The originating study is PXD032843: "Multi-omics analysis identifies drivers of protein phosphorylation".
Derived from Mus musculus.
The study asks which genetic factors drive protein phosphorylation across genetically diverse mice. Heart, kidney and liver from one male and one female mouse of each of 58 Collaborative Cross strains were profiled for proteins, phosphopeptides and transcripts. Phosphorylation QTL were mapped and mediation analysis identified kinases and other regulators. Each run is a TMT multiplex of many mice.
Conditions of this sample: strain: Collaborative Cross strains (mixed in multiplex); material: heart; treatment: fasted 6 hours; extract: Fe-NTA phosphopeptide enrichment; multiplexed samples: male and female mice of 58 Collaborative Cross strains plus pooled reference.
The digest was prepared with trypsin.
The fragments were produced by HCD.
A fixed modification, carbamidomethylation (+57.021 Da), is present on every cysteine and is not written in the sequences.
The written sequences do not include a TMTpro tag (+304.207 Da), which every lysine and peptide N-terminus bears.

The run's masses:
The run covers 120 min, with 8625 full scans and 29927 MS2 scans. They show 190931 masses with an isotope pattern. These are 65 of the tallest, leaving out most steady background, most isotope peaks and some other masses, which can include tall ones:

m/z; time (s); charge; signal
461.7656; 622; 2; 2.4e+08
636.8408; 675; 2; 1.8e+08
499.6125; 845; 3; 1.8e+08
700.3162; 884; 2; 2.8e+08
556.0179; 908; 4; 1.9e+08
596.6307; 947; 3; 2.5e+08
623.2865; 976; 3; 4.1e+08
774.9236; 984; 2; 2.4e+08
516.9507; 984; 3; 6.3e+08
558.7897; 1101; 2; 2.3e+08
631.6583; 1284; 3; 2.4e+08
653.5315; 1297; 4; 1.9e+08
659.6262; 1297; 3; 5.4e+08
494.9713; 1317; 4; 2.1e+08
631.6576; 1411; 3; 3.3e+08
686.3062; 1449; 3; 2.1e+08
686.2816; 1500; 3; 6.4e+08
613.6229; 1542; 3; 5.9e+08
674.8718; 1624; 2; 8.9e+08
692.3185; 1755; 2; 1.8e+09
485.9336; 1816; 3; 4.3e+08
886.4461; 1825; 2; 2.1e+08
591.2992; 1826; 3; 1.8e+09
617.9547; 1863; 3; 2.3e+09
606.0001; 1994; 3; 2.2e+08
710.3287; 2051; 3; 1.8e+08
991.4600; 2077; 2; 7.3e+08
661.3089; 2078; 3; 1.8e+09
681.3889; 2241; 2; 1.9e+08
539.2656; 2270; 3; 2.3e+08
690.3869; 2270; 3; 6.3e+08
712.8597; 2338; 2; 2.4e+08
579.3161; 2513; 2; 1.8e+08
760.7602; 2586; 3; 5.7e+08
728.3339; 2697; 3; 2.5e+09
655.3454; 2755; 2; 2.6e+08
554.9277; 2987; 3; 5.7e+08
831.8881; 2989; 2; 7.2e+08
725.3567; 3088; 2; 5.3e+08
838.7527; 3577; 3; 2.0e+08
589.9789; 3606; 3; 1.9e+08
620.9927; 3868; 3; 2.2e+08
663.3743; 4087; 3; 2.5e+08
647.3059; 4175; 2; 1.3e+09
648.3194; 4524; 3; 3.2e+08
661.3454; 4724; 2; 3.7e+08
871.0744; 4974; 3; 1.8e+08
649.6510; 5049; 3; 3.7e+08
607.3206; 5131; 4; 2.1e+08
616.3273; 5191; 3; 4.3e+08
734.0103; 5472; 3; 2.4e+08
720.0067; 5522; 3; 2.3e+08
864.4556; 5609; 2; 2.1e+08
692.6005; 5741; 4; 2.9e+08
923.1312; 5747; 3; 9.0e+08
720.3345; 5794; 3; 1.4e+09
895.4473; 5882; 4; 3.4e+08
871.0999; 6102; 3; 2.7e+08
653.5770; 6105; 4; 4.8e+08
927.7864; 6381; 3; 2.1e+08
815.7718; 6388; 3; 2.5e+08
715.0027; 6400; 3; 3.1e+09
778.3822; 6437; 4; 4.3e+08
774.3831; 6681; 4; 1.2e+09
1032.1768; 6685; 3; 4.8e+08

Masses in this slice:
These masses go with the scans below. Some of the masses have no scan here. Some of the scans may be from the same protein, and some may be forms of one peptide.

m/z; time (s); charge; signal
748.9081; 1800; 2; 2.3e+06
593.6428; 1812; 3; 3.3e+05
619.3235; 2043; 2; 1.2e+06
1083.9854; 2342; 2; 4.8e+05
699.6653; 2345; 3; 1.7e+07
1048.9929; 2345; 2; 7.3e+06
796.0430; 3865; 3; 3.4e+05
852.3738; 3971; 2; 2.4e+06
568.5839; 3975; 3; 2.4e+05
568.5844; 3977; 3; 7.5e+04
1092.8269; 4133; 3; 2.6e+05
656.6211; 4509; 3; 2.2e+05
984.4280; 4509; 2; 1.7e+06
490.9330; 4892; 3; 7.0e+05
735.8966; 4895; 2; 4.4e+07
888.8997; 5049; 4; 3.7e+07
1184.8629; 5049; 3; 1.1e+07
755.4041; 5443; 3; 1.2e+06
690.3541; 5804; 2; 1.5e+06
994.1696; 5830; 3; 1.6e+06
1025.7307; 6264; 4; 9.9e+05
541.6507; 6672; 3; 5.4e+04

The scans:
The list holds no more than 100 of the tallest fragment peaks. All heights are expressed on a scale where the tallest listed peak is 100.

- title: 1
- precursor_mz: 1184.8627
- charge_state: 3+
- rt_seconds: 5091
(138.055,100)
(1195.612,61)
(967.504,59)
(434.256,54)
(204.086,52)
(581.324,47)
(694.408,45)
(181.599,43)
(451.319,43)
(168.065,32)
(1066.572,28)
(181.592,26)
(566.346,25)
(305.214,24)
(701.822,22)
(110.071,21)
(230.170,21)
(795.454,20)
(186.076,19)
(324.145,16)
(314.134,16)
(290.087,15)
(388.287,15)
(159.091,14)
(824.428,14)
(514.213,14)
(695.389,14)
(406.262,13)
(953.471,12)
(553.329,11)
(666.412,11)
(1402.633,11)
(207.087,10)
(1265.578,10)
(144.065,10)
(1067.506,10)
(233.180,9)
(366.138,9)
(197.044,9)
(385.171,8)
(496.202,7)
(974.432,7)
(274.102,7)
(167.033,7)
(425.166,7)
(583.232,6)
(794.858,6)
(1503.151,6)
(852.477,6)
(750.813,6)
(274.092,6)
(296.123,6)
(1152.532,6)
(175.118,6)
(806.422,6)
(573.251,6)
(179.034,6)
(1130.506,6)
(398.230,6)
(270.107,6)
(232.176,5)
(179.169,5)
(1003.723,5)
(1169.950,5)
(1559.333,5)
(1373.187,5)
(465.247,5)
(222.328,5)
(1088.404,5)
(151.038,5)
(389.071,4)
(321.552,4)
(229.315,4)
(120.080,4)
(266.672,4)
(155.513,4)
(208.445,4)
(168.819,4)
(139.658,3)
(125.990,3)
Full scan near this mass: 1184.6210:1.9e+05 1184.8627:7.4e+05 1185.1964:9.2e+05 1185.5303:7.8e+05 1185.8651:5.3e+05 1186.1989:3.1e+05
Peptide call: EFITGDVEPTDAESAWHS[Phospho]ENEEEDK
Certainty: 0.99
Not ruled out: none
From: Nucleosome assembly protein 1-like 4 (Nap1l4, Q78ZA7)
Annotation:
110.071  immonium H
120.080  immonium F
159.091  immonium W
274.102  internal-TGD
296.123  internal-PTD-18
305.214  cleaved tag
314.134  internal-PTD
324.145  internal-WH
385.171  internal-PTDA
406.262  a1
434.256  b1
451.319  y1
514.213  internal-PTDAE
553.329  a2
566.346  y2
581.324  b2
666.412  a3
694.408  b3
695.389  y3
701.822  y9-98^2
750.813  y9^2
794.858  y10-98^2
795.454  b4
806.422  y4-18
824.428  y4
852.477  b5
953.471  y5
967.504  b6
1066.572  b7
1067.506  y6
1130.506  y17-98^2
1195.612  b8
1265.578  y8-98
1402.633  y9-98

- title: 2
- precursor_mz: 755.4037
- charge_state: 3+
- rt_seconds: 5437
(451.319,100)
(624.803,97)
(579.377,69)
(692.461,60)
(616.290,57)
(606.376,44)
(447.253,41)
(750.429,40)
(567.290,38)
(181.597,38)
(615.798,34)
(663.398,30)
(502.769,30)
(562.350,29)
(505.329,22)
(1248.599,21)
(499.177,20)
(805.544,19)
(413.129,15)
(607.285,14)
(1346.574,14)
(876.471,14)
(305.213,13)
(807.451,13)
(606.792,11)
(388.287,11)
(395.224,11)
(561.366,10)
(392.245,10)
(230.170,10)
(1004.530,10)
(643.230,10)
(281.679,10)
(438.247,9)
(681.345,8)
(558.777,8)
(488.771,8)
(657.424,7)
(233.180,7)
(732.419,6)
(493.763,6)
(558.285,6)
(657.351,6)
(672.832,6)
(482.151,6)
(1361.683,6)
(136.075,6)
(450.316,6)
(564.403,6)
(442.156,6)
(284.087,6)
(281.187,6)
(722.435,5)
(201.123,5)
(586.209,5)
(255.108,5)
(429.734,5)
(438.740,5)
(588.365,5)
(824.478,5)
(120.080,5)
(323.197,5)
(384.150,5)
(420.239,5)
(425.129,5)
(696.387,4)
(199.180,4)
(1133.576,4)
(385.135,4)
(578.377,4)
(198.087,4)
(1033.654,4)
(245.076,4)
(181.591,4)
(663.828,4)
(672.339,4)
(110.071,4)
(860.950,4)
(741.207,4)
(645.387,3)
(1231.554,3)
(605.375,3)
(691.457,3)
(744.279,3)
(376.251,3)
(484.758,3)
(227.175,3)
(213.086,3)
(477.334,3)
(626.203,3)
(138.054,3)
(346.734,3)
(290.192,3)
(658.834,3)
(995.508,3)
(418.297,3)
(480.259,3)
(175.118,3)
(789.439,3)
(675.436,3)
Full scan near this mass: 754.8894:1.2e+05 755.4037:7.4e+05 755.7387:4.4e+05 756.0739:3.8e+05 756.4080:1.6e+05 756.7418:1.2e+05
Peptide call: SLTGSGS[Phospho]QEDLLLQK
Certainty: 0.99
Not ruled out: none
From: CDK5 regulatory subunit-associated protein 2 (Cdk5rap2, Q8K389)
Annotation:
199.180  internal-LL-28
227.175  internal-LL
245.076  internal-ED
281.679  y2-17^2
290.192  y2^2
305.213  cleaved tag
346.734  y3^2
392.245  b1
451.319  y1
477.334  a2
505.329  b2
561.366  y2-18
562.350  y2-17
578.377  a3
579.377  y2
588.365  b3-18
606.376  b3
645.387  b4-18
663.398  b4
675.436  y3-17
692.461  y3
722.435  a5
732.419  b5-18
750.429  b5
789.439  b6-18
805.544  y4
807.451  b6
876.471  b7-98
1004.530  b8-98
1033.654  y6
1133.576  b9-98
1231.554  b9
1248.599  b10-98
1346.574  b10
1361.683  b11-98

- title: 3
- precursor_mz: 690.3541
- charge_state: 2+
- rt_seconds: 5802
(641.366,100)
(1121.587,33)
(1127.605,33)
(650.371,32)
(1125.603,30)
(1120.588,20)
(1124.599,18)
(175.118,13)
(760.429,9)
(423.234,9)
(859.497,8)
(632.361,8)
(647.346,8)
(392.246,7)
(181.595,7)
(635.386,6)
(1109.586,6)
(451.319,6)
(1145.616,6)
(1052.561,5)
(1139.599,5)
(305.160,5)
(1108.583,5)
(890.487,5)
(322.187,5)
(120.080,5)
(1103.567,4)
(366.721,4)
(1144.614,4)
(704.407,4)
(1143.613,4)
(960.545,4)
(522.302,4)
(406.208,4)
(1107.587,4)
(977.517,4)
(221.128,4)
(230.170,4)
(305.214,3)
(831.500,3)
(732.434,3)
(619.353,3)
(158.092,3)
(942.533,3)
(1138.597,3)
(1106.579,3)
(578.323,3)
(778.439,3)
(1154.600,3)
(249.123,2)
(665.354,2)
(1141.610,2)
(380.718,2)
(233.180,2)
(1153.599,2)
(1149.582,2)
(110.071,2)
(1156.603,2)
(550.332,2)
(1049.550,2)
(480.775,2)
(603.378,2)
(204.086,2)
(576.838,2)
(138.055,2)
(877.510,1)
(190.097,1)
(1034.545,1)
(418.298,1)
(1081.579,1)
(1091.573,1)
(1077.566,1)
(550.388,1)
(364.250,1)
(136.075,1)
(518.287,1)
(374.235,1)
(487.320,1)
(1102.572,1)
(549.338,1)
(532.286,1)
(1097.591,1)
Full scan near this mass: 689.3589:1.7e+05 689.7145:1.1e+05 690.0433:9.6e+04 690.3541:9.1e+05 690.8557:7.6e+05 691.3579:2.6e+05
Peptide call: SWS[Phospho]LVTFR
Certainty: 0.99
Not ruled out: none
From: Plectin (Plec, Q9QXS1)
Annotation:
120.080  immonium F
158.092  y1-17
175.118  y1
305.160  y2-17
305.214  cleaved tag
322.187  y2
364.250  a1
392.246  b1
406.208  y3-17
423.234  y3
522.302  y4
550.332  a2
578.323  b2
635.386  y5
641.366  p-98^2
647.346  b3-98
704.407  y6-98
760.429  b4-98
859.497  b5-98
890.487  y7-98
960.545  b6-98

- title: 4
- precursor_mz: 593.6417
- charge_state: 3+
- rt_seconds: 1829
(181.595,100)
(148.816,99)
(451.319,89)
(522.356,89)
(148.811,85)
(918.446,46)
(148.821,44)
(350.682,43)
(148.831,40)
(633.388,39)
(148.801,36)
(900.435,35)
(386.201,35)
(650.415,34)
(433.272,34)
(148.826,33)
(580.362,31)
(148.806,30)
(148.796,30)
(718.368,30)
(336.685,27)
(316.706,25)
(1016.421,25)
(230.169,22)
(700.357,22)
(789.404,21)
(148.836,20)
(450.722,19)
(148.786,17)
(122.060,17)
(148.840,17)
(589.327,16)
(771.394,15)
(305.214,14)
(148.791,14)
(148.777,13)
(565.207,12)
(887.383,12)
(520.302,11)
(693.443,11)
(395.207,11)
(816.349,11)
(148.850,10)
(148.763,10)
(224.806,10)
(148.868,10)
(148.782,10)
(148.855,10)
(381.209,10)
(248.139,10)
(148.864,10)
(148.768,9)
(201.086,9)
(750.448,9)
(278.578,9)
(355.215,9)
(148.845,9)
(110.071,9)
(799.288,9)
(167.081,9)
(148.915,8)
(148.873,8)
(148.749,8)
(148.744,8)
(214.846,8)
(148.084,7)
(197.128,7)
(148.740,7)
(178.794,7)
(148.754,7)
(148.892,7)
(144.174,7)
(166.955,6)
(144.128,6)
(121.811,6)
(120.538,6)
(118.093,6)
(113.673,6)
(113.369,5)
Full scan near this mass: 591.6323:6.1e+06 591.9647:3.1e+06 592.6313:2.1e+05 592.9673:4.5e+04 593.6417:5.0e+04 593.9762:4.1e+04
Peptide call: QSS[Phospho]EAEIQAK
Certainty: 0.85
Not ruled out: QS[Phospho]SEAEIQAK (confidence 0.10)
The fragments leave the site open.
From: Plectin (Plec, Q9QXS1)
Annotation, assuming the first:
305.214  cleaved tag
433.272  b1
451.319  y1
520.302  b2
522.356  y2
589.327  b3-98
633.388  y3-17
650.415  y3
718.368  b4-98
789.404  b5-98
816.349  b4
887.383  b5
918.446  b6-98
1016.421  b6

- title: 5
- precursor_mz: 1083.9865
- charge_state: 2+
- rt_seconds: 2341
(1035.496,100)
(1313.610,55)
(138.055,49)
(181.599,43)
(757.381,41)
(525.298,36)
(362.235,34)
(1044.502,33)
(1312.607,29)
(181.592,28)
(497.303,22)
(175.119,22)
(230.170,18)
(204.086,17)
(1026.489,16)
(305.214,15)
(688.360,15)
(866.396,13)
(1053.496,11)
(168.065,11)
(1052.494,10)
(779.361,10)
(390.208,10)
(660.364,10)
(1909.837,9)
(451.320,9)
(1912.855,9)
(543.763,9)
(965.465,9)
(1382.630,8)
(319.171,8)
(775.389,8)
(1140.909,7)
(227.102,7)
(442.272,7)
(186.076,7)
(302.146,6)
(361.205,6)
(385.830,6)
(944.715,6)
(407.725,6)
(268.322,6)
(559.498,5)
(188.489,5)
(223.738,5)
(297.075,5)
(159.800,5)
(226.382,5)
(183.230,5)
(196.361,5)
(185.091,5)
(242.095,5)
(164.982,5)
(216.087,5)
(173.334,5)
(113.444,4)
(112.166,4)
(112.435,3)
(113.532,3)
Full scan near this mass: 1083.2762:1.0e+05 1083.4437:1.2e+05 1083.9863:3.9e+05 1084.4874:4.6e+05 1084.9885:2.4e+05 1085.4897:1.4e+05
Peptide call: GYYS[Phospho]PYSVSGSGSTAGSR
Certainty: 0.98
Not ruled out: none
From: Plectin (Plec, Q9QXS1)
Annotation:
175.119  y1
302.146  y3-17
305.214  cleaved tag
319.171  y3
362.235  b1
390.208  y4
497.303  a2
525.298  b2
660.364  a3
688.360  b3
757.381  b4-98
779.361  y9
866.396  y10
965.465  y11
1052.494  y12
1053.496  y12 13C
1312.607  y14

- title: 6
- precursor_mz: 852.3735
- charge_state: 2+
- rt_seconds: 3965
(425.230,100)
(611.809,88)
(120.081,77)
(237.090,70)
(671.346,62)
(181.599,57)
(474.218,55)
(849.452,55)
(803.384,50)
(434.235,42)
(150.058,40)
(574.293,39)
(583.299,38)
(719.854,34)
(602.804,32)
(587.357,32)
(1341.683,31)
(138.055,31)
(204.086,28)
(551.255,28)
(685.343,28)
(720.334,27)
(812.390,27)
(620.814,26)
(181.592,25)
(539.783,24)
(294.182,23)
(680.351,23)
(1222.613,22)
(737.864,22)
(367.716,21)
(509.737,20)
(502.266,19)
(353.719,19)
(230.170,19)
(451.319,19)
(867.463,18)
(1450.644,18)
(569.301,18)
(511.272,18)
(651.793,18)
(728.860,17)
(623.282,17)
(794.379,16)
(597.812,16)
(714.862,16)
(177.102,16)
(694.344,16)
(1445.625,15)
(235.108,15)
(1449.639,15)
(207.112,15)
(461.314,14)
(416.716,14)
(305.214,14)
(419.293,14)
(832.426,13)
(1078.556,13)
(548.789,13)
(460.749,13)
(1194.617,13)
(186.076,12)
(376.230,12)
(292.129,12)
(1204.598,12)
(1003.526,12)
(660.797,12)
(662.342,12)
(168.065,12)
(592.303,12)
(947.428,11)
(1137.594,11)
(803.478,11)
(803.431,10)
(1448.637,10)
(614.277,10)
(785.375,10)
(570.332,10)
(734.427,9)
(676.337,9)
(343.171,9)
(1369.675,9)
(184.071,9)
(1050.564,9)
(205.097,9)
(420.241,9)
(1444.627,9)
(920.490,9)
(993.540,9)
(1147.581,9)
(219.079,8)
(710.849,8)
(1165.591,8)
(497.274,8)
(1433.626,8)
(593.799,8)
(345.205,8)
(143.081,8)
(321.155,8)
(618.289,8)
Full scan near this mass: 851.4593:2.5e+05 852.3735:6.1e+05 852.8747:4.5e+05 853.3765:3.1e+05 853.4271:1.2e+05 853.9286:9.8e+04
Peptide call: RGS[Phospho]FDATGSGFSM
Certainty: 0.99
Not ruled out: none
From: Plectin (Plec, Q9QXS1)
Annotation:
120.081  immonium F
150.058  y1
219.079  y2-18
237.090  y2
292.129  internal-SGF
305.214  cleaved tag
460.749  b6-98^2
461.314  b1
509.737  b6^2
511.272  b7-98^2
539.783  b8-98^2
551.255  b7-18^2
583.299  b9-98^2
587.357  b3-98
611.809  b10-98^2
623.282  b9-18^2
651.793  b10-18^2
660.797  b10^2
728.860  b12-98^2
734.427  b4-98
803.384  p-98^2
849.452  b5-98
920.490  b6-98
947.428  b5
1078.556  b8-98
1165.591  b9-98
1222.613  b10-98
1369.675  b11-98
1449.639  b11-18
1450.644  b11-18 13C

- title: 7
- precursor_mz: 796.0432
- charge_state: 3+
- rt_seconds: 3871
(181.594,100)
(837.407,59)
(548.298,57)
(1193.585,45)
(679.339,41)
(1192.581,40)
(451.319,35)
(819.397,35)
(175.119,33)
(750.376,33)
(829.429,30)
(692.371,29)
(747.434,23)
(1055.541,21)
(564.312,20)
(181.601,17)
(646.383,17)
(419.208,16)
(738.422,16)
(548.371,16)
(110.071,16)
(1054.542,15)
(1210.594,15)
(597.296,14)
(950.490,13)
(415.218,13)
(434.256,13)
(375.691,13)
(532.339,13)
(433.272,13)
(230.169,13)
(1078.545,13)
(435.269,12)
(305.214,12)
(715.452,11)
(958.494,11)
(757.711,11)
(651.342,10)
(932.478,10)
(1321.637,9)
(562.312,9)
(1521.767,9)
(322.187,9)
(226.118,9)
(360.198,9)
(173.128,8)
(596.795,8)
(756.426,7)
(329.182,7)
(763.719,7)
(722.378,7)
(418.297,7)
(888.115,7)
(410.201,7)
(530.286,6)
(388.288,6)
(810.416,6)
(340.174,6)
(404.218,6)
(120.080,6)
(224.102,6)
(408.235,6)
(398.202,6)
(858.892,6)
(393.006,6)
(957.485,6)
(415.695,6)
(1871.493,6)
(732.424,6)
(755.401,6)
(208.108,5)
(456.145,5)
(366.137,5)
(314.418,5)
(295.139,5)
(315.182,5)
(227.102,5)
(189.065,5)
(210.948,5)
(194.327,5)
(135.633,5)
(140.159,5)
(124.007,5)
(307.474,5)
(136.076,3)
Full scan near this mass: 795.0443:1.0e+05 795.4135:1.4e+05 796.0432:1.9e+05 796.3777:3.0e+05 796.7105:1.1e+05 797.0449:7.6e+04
Peptide call: ENMASLQSS[Phospho]PQHQELFR
Certainty: 0.90
Not ruled out: ENMASLQS[Phospho]SPQHQELFR (confidence 0.05)
The fragments leave the site open.
From: Very long-chain specific acyl-CoA dehydrogenase, mitochondrial (Acadvl, P50544)
Annotation, assuming the first:
110.071  immonium H
120.080  immonium F
175.119  y1
226.118  internal-PQ
305.214  cleaved tag
322.187  y2
329.182  internal-SLQ
415.218  y6^2
434.256  b1
435.269  y3
530.286  b2-18
548.298  b2
564.312  y4
651.342  a3
679.339  b3
692.371  y5
722.378  a4
750.376  b4
819.397  b5-18
829.429  y6
837.407  b5
932.478  b6-18
950.490  b6
957.485  y7
1054.542  y8
1078.545  b7
1210.594  y10-98

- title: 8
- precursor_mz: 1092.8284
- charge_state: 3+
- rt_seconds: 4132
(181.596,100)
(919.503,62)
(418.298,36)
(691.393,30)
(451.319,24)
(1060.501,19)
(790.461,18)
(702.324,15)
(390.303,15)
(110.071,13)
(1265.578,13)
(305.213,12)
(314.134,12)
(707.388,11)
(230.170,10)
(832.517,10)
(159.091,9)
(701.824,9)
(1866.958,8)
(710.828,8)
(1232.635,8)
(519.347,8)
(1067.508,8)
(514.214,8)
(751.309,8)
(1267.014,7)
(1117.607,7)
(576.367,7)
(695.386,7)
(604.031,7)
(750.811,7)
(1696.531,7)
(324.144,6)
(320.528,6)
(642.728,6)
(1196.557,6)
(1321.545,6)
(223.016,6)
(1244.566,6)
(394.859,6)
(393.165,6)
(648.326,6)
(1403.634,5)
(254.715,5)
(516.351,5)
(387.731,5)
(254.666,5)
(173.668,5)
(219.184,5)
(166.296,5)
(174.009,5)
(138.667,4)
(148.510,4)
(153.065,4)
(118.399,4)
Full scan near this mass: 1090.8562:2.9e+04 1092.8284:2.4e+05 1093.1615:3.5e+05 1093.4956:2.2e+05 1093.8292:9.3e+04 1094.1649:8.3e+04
Against scan 1, this peptide measures about 276.10 Da lighter. The peaks in common include scan 1's y1, y3, y6 and y9^2. Shifted by that mass: scan 1's b3 to 418.298 (b1 here), b4 to 519.347 (b2 here), b5 to 576.367 (b3 here), b6 to 691.393 (b4 here), b7 to 790.461 (b5 here).
Peptide call: ITGDVEPTDAESAWHS[Phospho]ENEEEDK
Certainty: 0.99
Not ruled out: none
From: Nucleosome assembly protein 1-like 4 (Nap1l4, Q78ZA7)
Annotation:
110.071  immonium H
159.091  immonium W
305.213  cleaved tag
314.134  internal-PTD
324.144  internal-WH
390.303  a1
418.298  b1
451.319  y1
514.214  internal-PTDAE
519.347  b2
576.367  b3
691.393  b4
695.386  y3
701.824  y9-98^2
750.811  y9^2
751.309  y9^2 13C
790.461  b5
919.503  b6
1067.508  y6
1117.607  b8
1196.557  y7
1232.635  b9
1244.566  y19-98^2
1265.578  y8-98

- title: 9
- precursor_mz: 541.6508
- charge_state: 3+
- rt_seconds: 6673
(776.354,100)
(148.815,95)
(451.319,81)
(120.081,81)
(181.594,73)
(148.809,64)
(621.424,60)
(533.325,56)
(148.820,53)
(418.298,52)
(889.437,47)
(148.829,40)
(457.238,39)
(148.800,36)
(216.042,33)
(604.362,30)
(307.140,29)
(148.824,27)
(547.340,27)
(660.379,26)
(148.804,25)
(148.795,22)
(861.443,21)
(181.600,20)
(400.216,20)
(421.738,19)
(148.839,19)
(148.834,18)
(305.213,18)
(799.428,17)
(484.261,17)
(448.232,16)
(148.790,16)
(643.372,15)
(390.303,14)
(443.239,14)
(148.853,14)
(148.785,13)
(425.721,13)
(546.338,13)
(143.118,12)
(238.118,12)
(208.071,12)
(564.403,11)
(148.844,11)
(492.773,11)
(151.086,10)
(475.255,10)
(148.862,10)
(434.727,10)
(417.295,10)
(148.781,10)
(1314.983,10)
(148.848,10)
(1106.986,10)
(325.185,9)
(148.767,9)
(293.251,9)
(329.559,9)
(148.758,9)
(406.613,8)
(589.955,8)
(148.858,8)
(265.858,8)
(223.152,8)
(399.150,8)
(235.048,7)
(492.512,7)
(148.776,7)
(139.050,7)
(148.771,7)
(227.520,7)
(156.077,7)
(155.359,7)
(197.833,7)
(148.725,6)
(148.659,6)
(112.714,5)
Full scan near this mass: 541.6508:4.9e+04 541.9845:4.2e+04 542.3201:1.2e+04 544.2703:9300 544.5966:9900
Peptide call: LDY[Phospho]ILGLK
Certainty: 0.99
Not ruled out: none
From: Small ribosomal subunit protein uS4 (Rps9, Q6ZWN5)
Annotation:
216.042  immonium Y(ph)
305.213  cleaved tag
390.303  a1
418.298  b1
451.319  y1
533.325  b2
564.403  y2
621.424  y3
776.354  b3
861.443  a4
889.437  b4

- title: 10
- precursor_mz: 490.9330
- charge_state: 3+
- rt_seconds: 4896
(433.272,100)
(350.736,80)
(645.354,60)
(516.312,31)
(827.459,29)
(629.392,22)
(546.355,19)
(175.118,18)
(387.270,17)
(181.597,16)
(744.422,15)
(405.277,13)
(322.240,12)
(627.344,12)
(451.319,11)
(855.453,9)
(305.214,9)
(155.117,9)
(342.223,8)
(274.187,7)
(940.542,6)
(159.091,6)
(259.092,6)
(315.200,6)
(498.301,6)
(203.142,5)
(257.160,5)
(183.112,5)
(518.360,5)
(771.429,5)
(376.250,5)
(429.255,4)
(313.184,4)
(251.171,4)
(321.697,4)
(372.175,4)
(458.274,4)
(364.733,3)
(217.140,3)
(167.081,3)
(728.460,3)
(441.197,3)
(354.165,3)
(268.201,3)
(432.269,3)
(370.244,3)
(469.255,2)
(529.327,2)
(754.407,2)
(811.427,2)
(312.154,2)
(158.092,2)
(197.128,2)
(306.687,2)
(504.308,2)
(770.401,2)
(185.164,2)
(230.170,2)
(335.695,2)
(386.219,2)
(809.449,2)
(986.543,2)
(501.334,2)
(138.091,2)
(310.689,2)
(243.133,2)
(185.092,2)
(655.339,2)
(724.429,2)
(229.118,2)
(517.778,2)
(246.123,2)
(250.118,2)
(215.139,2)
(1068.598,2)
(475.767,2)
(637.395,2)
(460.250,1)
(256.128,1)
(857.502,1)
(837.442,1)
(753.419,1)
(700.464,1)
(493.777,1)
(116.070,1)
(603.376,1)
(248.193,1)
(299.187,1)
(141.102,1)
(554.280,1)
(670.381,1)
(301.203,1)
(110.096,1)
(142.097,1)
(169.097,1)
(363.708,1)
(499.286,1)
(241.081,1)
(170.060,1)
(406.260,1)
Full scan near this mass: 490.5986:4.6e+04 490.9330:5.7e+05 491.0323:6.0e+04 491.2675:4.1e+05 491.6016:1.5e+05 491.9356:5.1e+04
Peptide call: QIT[Phospho]VEELVR
Certainty: 0.99
Not ruled out: none
From: Plectin (Plec, Q9QXS1)
Annotation:
158.092  y1-17
175.118  y1
215.139  internal-EL-28
229.118  internal-VE
241.081  internal-EE-18
243.133  internal-EL
257.160  y2-17
259.092  internal-EE
274.187  y2
305.214  cleaved tag
354.165  internal-EEL-18
363.708  y6-18^2
370.244  y3-17
372.175  internal-EEL
387.270  y3
405.277  a1
433.272  b1
458.274  p-98^3
498.301  y4-18
499.286  y4-17
516.312  y4
518.360  a2
529.327  b2-17
546.355  b2
627.344  y5-18
629.392  b3-98
645.354  y5
728.460  b4-98
744.422  y6
827.459  y7-98
857.502  b5-98
940.542  y8-98
986.543  b6-98

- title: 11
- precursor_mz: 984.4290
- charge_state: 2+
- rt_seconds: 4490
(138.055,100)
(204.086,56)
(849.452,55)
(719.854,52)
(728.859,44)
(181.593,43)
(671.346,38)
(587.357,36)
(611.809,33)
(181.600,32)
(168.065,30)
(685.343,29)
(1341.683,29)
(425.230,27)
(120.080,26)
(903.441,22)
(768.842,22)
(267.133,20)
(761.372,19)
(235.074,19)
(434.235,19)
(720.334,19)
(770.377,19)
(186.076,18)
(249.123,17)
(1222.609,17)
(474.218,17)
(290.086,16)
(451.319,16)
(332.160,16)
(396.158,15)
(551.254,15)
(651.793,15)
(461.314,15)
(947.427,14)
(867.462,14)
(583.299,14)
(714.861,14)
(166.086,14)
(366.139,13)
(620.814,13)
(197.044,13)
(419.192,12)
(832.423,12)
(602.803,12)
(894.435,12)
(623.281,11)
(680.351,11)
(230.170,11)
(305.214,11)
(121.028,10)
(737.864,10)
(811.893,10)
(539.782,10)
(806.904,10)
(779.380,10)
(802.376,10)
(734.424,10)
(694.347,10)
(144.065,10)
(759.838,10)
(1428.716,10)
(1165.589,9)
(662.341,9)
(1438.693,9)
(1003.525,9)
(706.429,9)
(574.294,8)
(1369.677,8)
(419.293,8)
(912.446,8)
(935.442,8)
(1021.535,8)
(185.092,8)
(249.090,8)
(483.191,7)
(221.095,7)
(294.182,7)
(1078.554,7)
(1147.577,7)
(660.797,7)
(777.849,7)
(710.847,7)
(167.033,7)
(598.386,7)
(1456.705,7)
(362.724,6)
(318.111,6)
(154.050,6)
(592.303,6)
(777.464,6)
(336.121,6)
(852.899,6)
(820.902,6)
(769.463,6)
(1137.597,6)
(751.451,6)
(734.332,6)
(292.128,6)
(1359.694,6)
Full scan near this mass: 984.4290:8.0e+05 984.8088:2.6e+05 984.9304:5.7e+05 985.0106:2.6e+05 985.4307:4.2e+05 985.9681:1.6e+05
Relative to scan 6, this peptide measures about 264.11 Da heavier. Recurring here: that scan's b1, b5 and b10^2.
Peptide call: RGS[Phospho]FDATGSGFSM[Oxidation]TF
Certainty: 0.98
Not ruled out: none
From: Plectin (Plec, Q9QXS1)
Annotation:
120.080  immonium F
166.086  y1
249.123  y2-18
267.133  y2
292.128  internal-SGF
305.214  cleaved tag
318.111  internal-SM[Oxidation]T-18
336.121  internal-SM[Oxidation]T
396.158  y3-18
461.314  b1
483.191  y4-18
539.782  b8-98^2
551.254  b7-18^2
583.299  b9-98^2
587.357  b3-98
611.809  b10-98^2
623.281  b9-18^2
651.793  b10-18^2
660.797  b10^2
728.859  b12-98^2
734.332  b11^2
734.424  b4-98
768.842  b12-18^2
777.849  b12^2
802.376  b13-98^2
849.452  b5-98
852.899  b14-98^2
935.442  p-98^2
947.427  b5
1021.535  b7-98
1078.554  b8-98
1165.589  b9-98
1222.609  b10-98
1369.677  b11-98
1456.705  b12-98

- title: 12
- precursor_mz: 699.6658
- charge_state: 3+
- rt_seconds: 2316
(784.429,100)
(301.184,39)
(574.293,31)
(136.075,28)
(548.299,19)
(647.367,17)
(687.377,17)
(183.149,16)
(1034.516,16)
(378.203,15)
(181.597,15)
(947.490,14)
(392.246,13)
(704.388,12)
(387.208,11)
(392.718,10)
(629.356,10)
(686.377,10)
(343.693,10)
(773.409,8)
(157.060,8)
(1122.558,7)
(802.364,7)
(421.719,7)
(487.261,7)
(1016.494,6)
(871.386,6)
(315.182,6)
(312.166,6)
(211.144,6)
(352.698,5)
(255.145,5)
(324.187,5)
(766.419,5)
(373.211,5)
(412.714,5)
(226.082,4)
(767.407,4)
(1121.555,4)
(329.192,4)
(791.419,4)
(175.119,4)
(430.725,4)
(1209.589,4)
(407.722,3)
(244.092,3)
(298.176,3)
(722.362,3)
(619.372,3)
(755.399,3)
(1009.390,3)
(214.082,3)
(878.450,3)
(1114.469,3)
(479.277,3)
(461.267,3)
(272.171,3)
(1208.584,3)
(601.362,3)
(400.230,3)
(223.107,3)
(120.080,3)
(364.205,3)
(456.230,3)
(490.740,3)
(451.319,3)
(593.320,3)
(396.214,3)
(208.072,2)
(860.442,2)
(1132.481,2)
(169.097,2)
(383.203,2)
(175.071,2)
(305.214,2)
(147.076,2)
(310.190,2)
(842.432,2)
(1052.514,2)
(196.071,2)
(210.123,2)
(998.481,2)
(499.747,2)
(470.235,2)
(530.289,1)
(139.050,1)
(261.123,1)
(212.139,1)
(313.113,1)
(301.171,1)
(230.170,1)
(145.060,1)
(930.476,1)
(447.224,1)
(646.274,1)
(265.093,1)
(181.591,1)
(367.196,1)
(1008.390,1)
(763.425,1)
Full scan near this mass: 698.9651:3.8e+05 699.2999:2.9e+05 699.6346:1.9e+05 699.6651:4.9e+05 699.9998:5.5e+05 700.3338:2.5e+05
Peptide call: SSS[Phospho]VGSSSSYPISSAGPR
Certainty: 0.95
Not ruled out: none
From: Plectin (Plec, Q9QXS1)
Annotation:
136.075  immonium Y
145.060  internal-GS
147.076  internal-SS-28
157.060  internal-SS-18
175.071  internal-SS
175.119  y1
183.149  internal-PI-28
211.144  internal-PI
255.145  y2-17
261.123  internal-YP
272.171  y2
298.176  internal-PIS
305.214  cleaved tag
312.166  y3-17
329.192  y3
383.203  y4-17
392.246  b1
392.718  y8^2
400.230  y4
461.267  b2-18
470.235  y5-17
479.277  b2
487.261  y5
548.299  b3-98
574.293  y6
646.274  b3
647.367  b4-98
687.377  y7
704.388  b5-98
766.419  y8-18
767.407  y8-17
784.429  y8
791.419  b6-98
802.364  b5
871.386  b6-18
878.450  b7-98
947.490  y9
1034.516  y10
1052.514  b9-98
1121.555  y11
1132.481  b9-18
1208.584  y12
1209.589  y12 13C

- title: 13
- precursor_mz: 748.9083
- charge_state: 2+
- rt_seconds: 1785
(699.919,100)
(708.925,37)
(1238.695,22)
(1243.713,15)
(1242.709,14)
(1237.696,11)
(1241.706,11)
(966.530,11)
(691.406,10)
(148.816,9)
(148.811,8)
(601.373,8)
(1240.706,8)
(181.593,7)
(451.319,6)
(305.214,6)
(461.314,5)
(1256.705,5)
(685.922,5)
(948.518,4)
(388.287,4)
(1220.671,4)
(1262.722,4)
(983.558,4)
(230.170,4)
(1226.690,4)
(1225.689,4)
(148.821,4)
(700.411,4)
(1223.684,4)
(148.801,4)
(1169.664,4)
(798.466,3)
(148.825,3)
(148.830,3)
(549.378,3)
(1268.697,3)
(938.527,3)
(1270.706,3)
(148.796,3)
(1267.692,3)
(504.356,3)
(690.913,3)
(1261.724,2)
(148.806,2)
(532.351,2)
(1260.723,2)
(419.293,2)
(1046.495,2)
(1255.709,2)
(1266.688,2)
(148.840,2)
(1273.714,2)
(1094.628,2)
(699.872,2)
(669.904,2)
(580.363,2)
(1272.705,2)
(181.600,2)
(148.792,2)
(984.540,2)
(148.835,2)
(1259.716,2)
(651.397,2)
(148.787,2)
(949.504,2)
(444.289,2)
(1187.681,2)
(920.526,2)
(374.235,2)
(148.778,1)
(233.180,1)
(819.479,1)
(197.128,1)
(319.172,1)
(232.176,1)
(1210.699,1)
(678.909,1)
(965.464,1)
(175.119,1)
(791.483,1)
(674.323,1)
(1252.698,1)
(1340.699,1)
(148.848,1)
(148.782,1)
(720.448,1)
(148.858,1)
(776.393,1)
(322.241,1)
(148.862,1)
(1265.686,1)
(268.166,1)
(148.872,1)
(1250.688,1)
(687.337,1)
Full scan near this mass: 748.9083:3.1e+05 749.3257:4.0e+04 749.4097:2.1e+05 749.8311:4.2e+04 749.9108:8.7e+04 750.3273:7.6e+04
Peptide call: RAS[Phospho]FAEK
Certainty: 0.99
Not ruled out: none
From: Plectin (Plec, Q9QXS1)
Annotation:
305.214  cleaved tag
451.319  y1
461.314  b1
504.356  a2
532.351  b2
580.363  y2
601.373  b3-98
651.397  y3
699.919  p-98^2
798.466  y4
819.479  b5-98
938.527  y6-98
948.518  b6-98
965.464  y5
1046.495  b6

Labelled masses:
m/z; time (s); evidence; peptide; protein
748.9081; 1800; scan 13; RAS[Phospho]FAEK; Plec
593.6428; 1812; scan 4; QSS[Phospho]EAEIQAK (site uncertain); Plec
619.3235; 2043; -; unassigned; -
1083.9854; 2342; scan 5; GYYS[Phospho]PYSVSGSGSTAGSR; Plec
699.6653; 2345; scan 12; SSS[Phospho]VGSSSSYPISSAGPR; Plec
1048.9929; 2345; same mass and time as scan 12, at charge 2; SSS[Phospho]VGSSSSYPISSAGPR; Plec
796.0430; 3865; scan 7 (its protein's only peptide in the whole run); ENMASLQSS[Phospho]PQHQELFR (site uncertain); Acadvl (rests on one peptide)
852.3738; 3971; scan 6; RGS[Phospho]FDATGSGFSM; Plec
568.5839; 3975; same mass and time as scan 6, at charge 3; RGS[Phospho]FDATGSGFSM; Plec
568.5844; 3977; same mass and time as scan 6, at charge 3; RGS[Phospho]FDATGSGFSM; Plec
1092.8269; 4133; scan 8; ITGDVEPTDAESAWHS[Phospho]ENEEEDK; Nap1l4
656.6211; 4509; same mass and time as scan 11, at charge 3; RGS[Phospho]FDATGSGFSM[Oxidation]TF; Plec
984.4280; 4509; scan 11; RGS[Phospho]FDATGSGFSM[Oxidation]TF; Plec
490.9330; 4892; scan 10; QIT[Phospho]VEELVR; Plec
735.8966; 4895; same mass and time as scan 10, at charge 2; QIT[Phospho]VEELVR; Plec
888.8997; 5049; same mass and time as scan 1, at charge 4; EFITGDVEPTDAESAWHS[Phospho]ENEEEDK; Nap1l4
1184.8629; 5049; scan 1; EFITGDVEPTDAESAWHS[Phospho]ENEEEDK; Nap1l4
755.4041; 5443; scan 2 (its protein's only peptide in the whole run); SLTGSGS[Phospho]QEDLLLQK; Cdk5rap2 (rests on one peptide)
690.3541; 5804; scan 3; SWS[Phospho]LVTFR; Plec
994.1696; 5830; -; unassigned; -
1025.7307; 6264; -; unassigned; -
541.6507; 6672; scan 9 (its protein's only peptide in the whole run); LDY[Phospho]ILGLK; Rps9 (rests on one peptide)

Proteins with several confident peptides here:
- Scans 1 and 8: 2 peptides of Nucleosome assembly protein 1-like 4 (Nap1l4, Q78ZA7). These scans cover residues 108-132 of its 375 residues.
- Scans 3, 4, 5, 6, 10, 11, 12 and 13: 8 peptides of Plectin (Plec, Q9QXS1). These scans cover residues 1053-1060, 1572-1581, 1727-1733, 4035-4043, 4391-4408, 4617-4634 and 4647-4661 of its 4691 residues.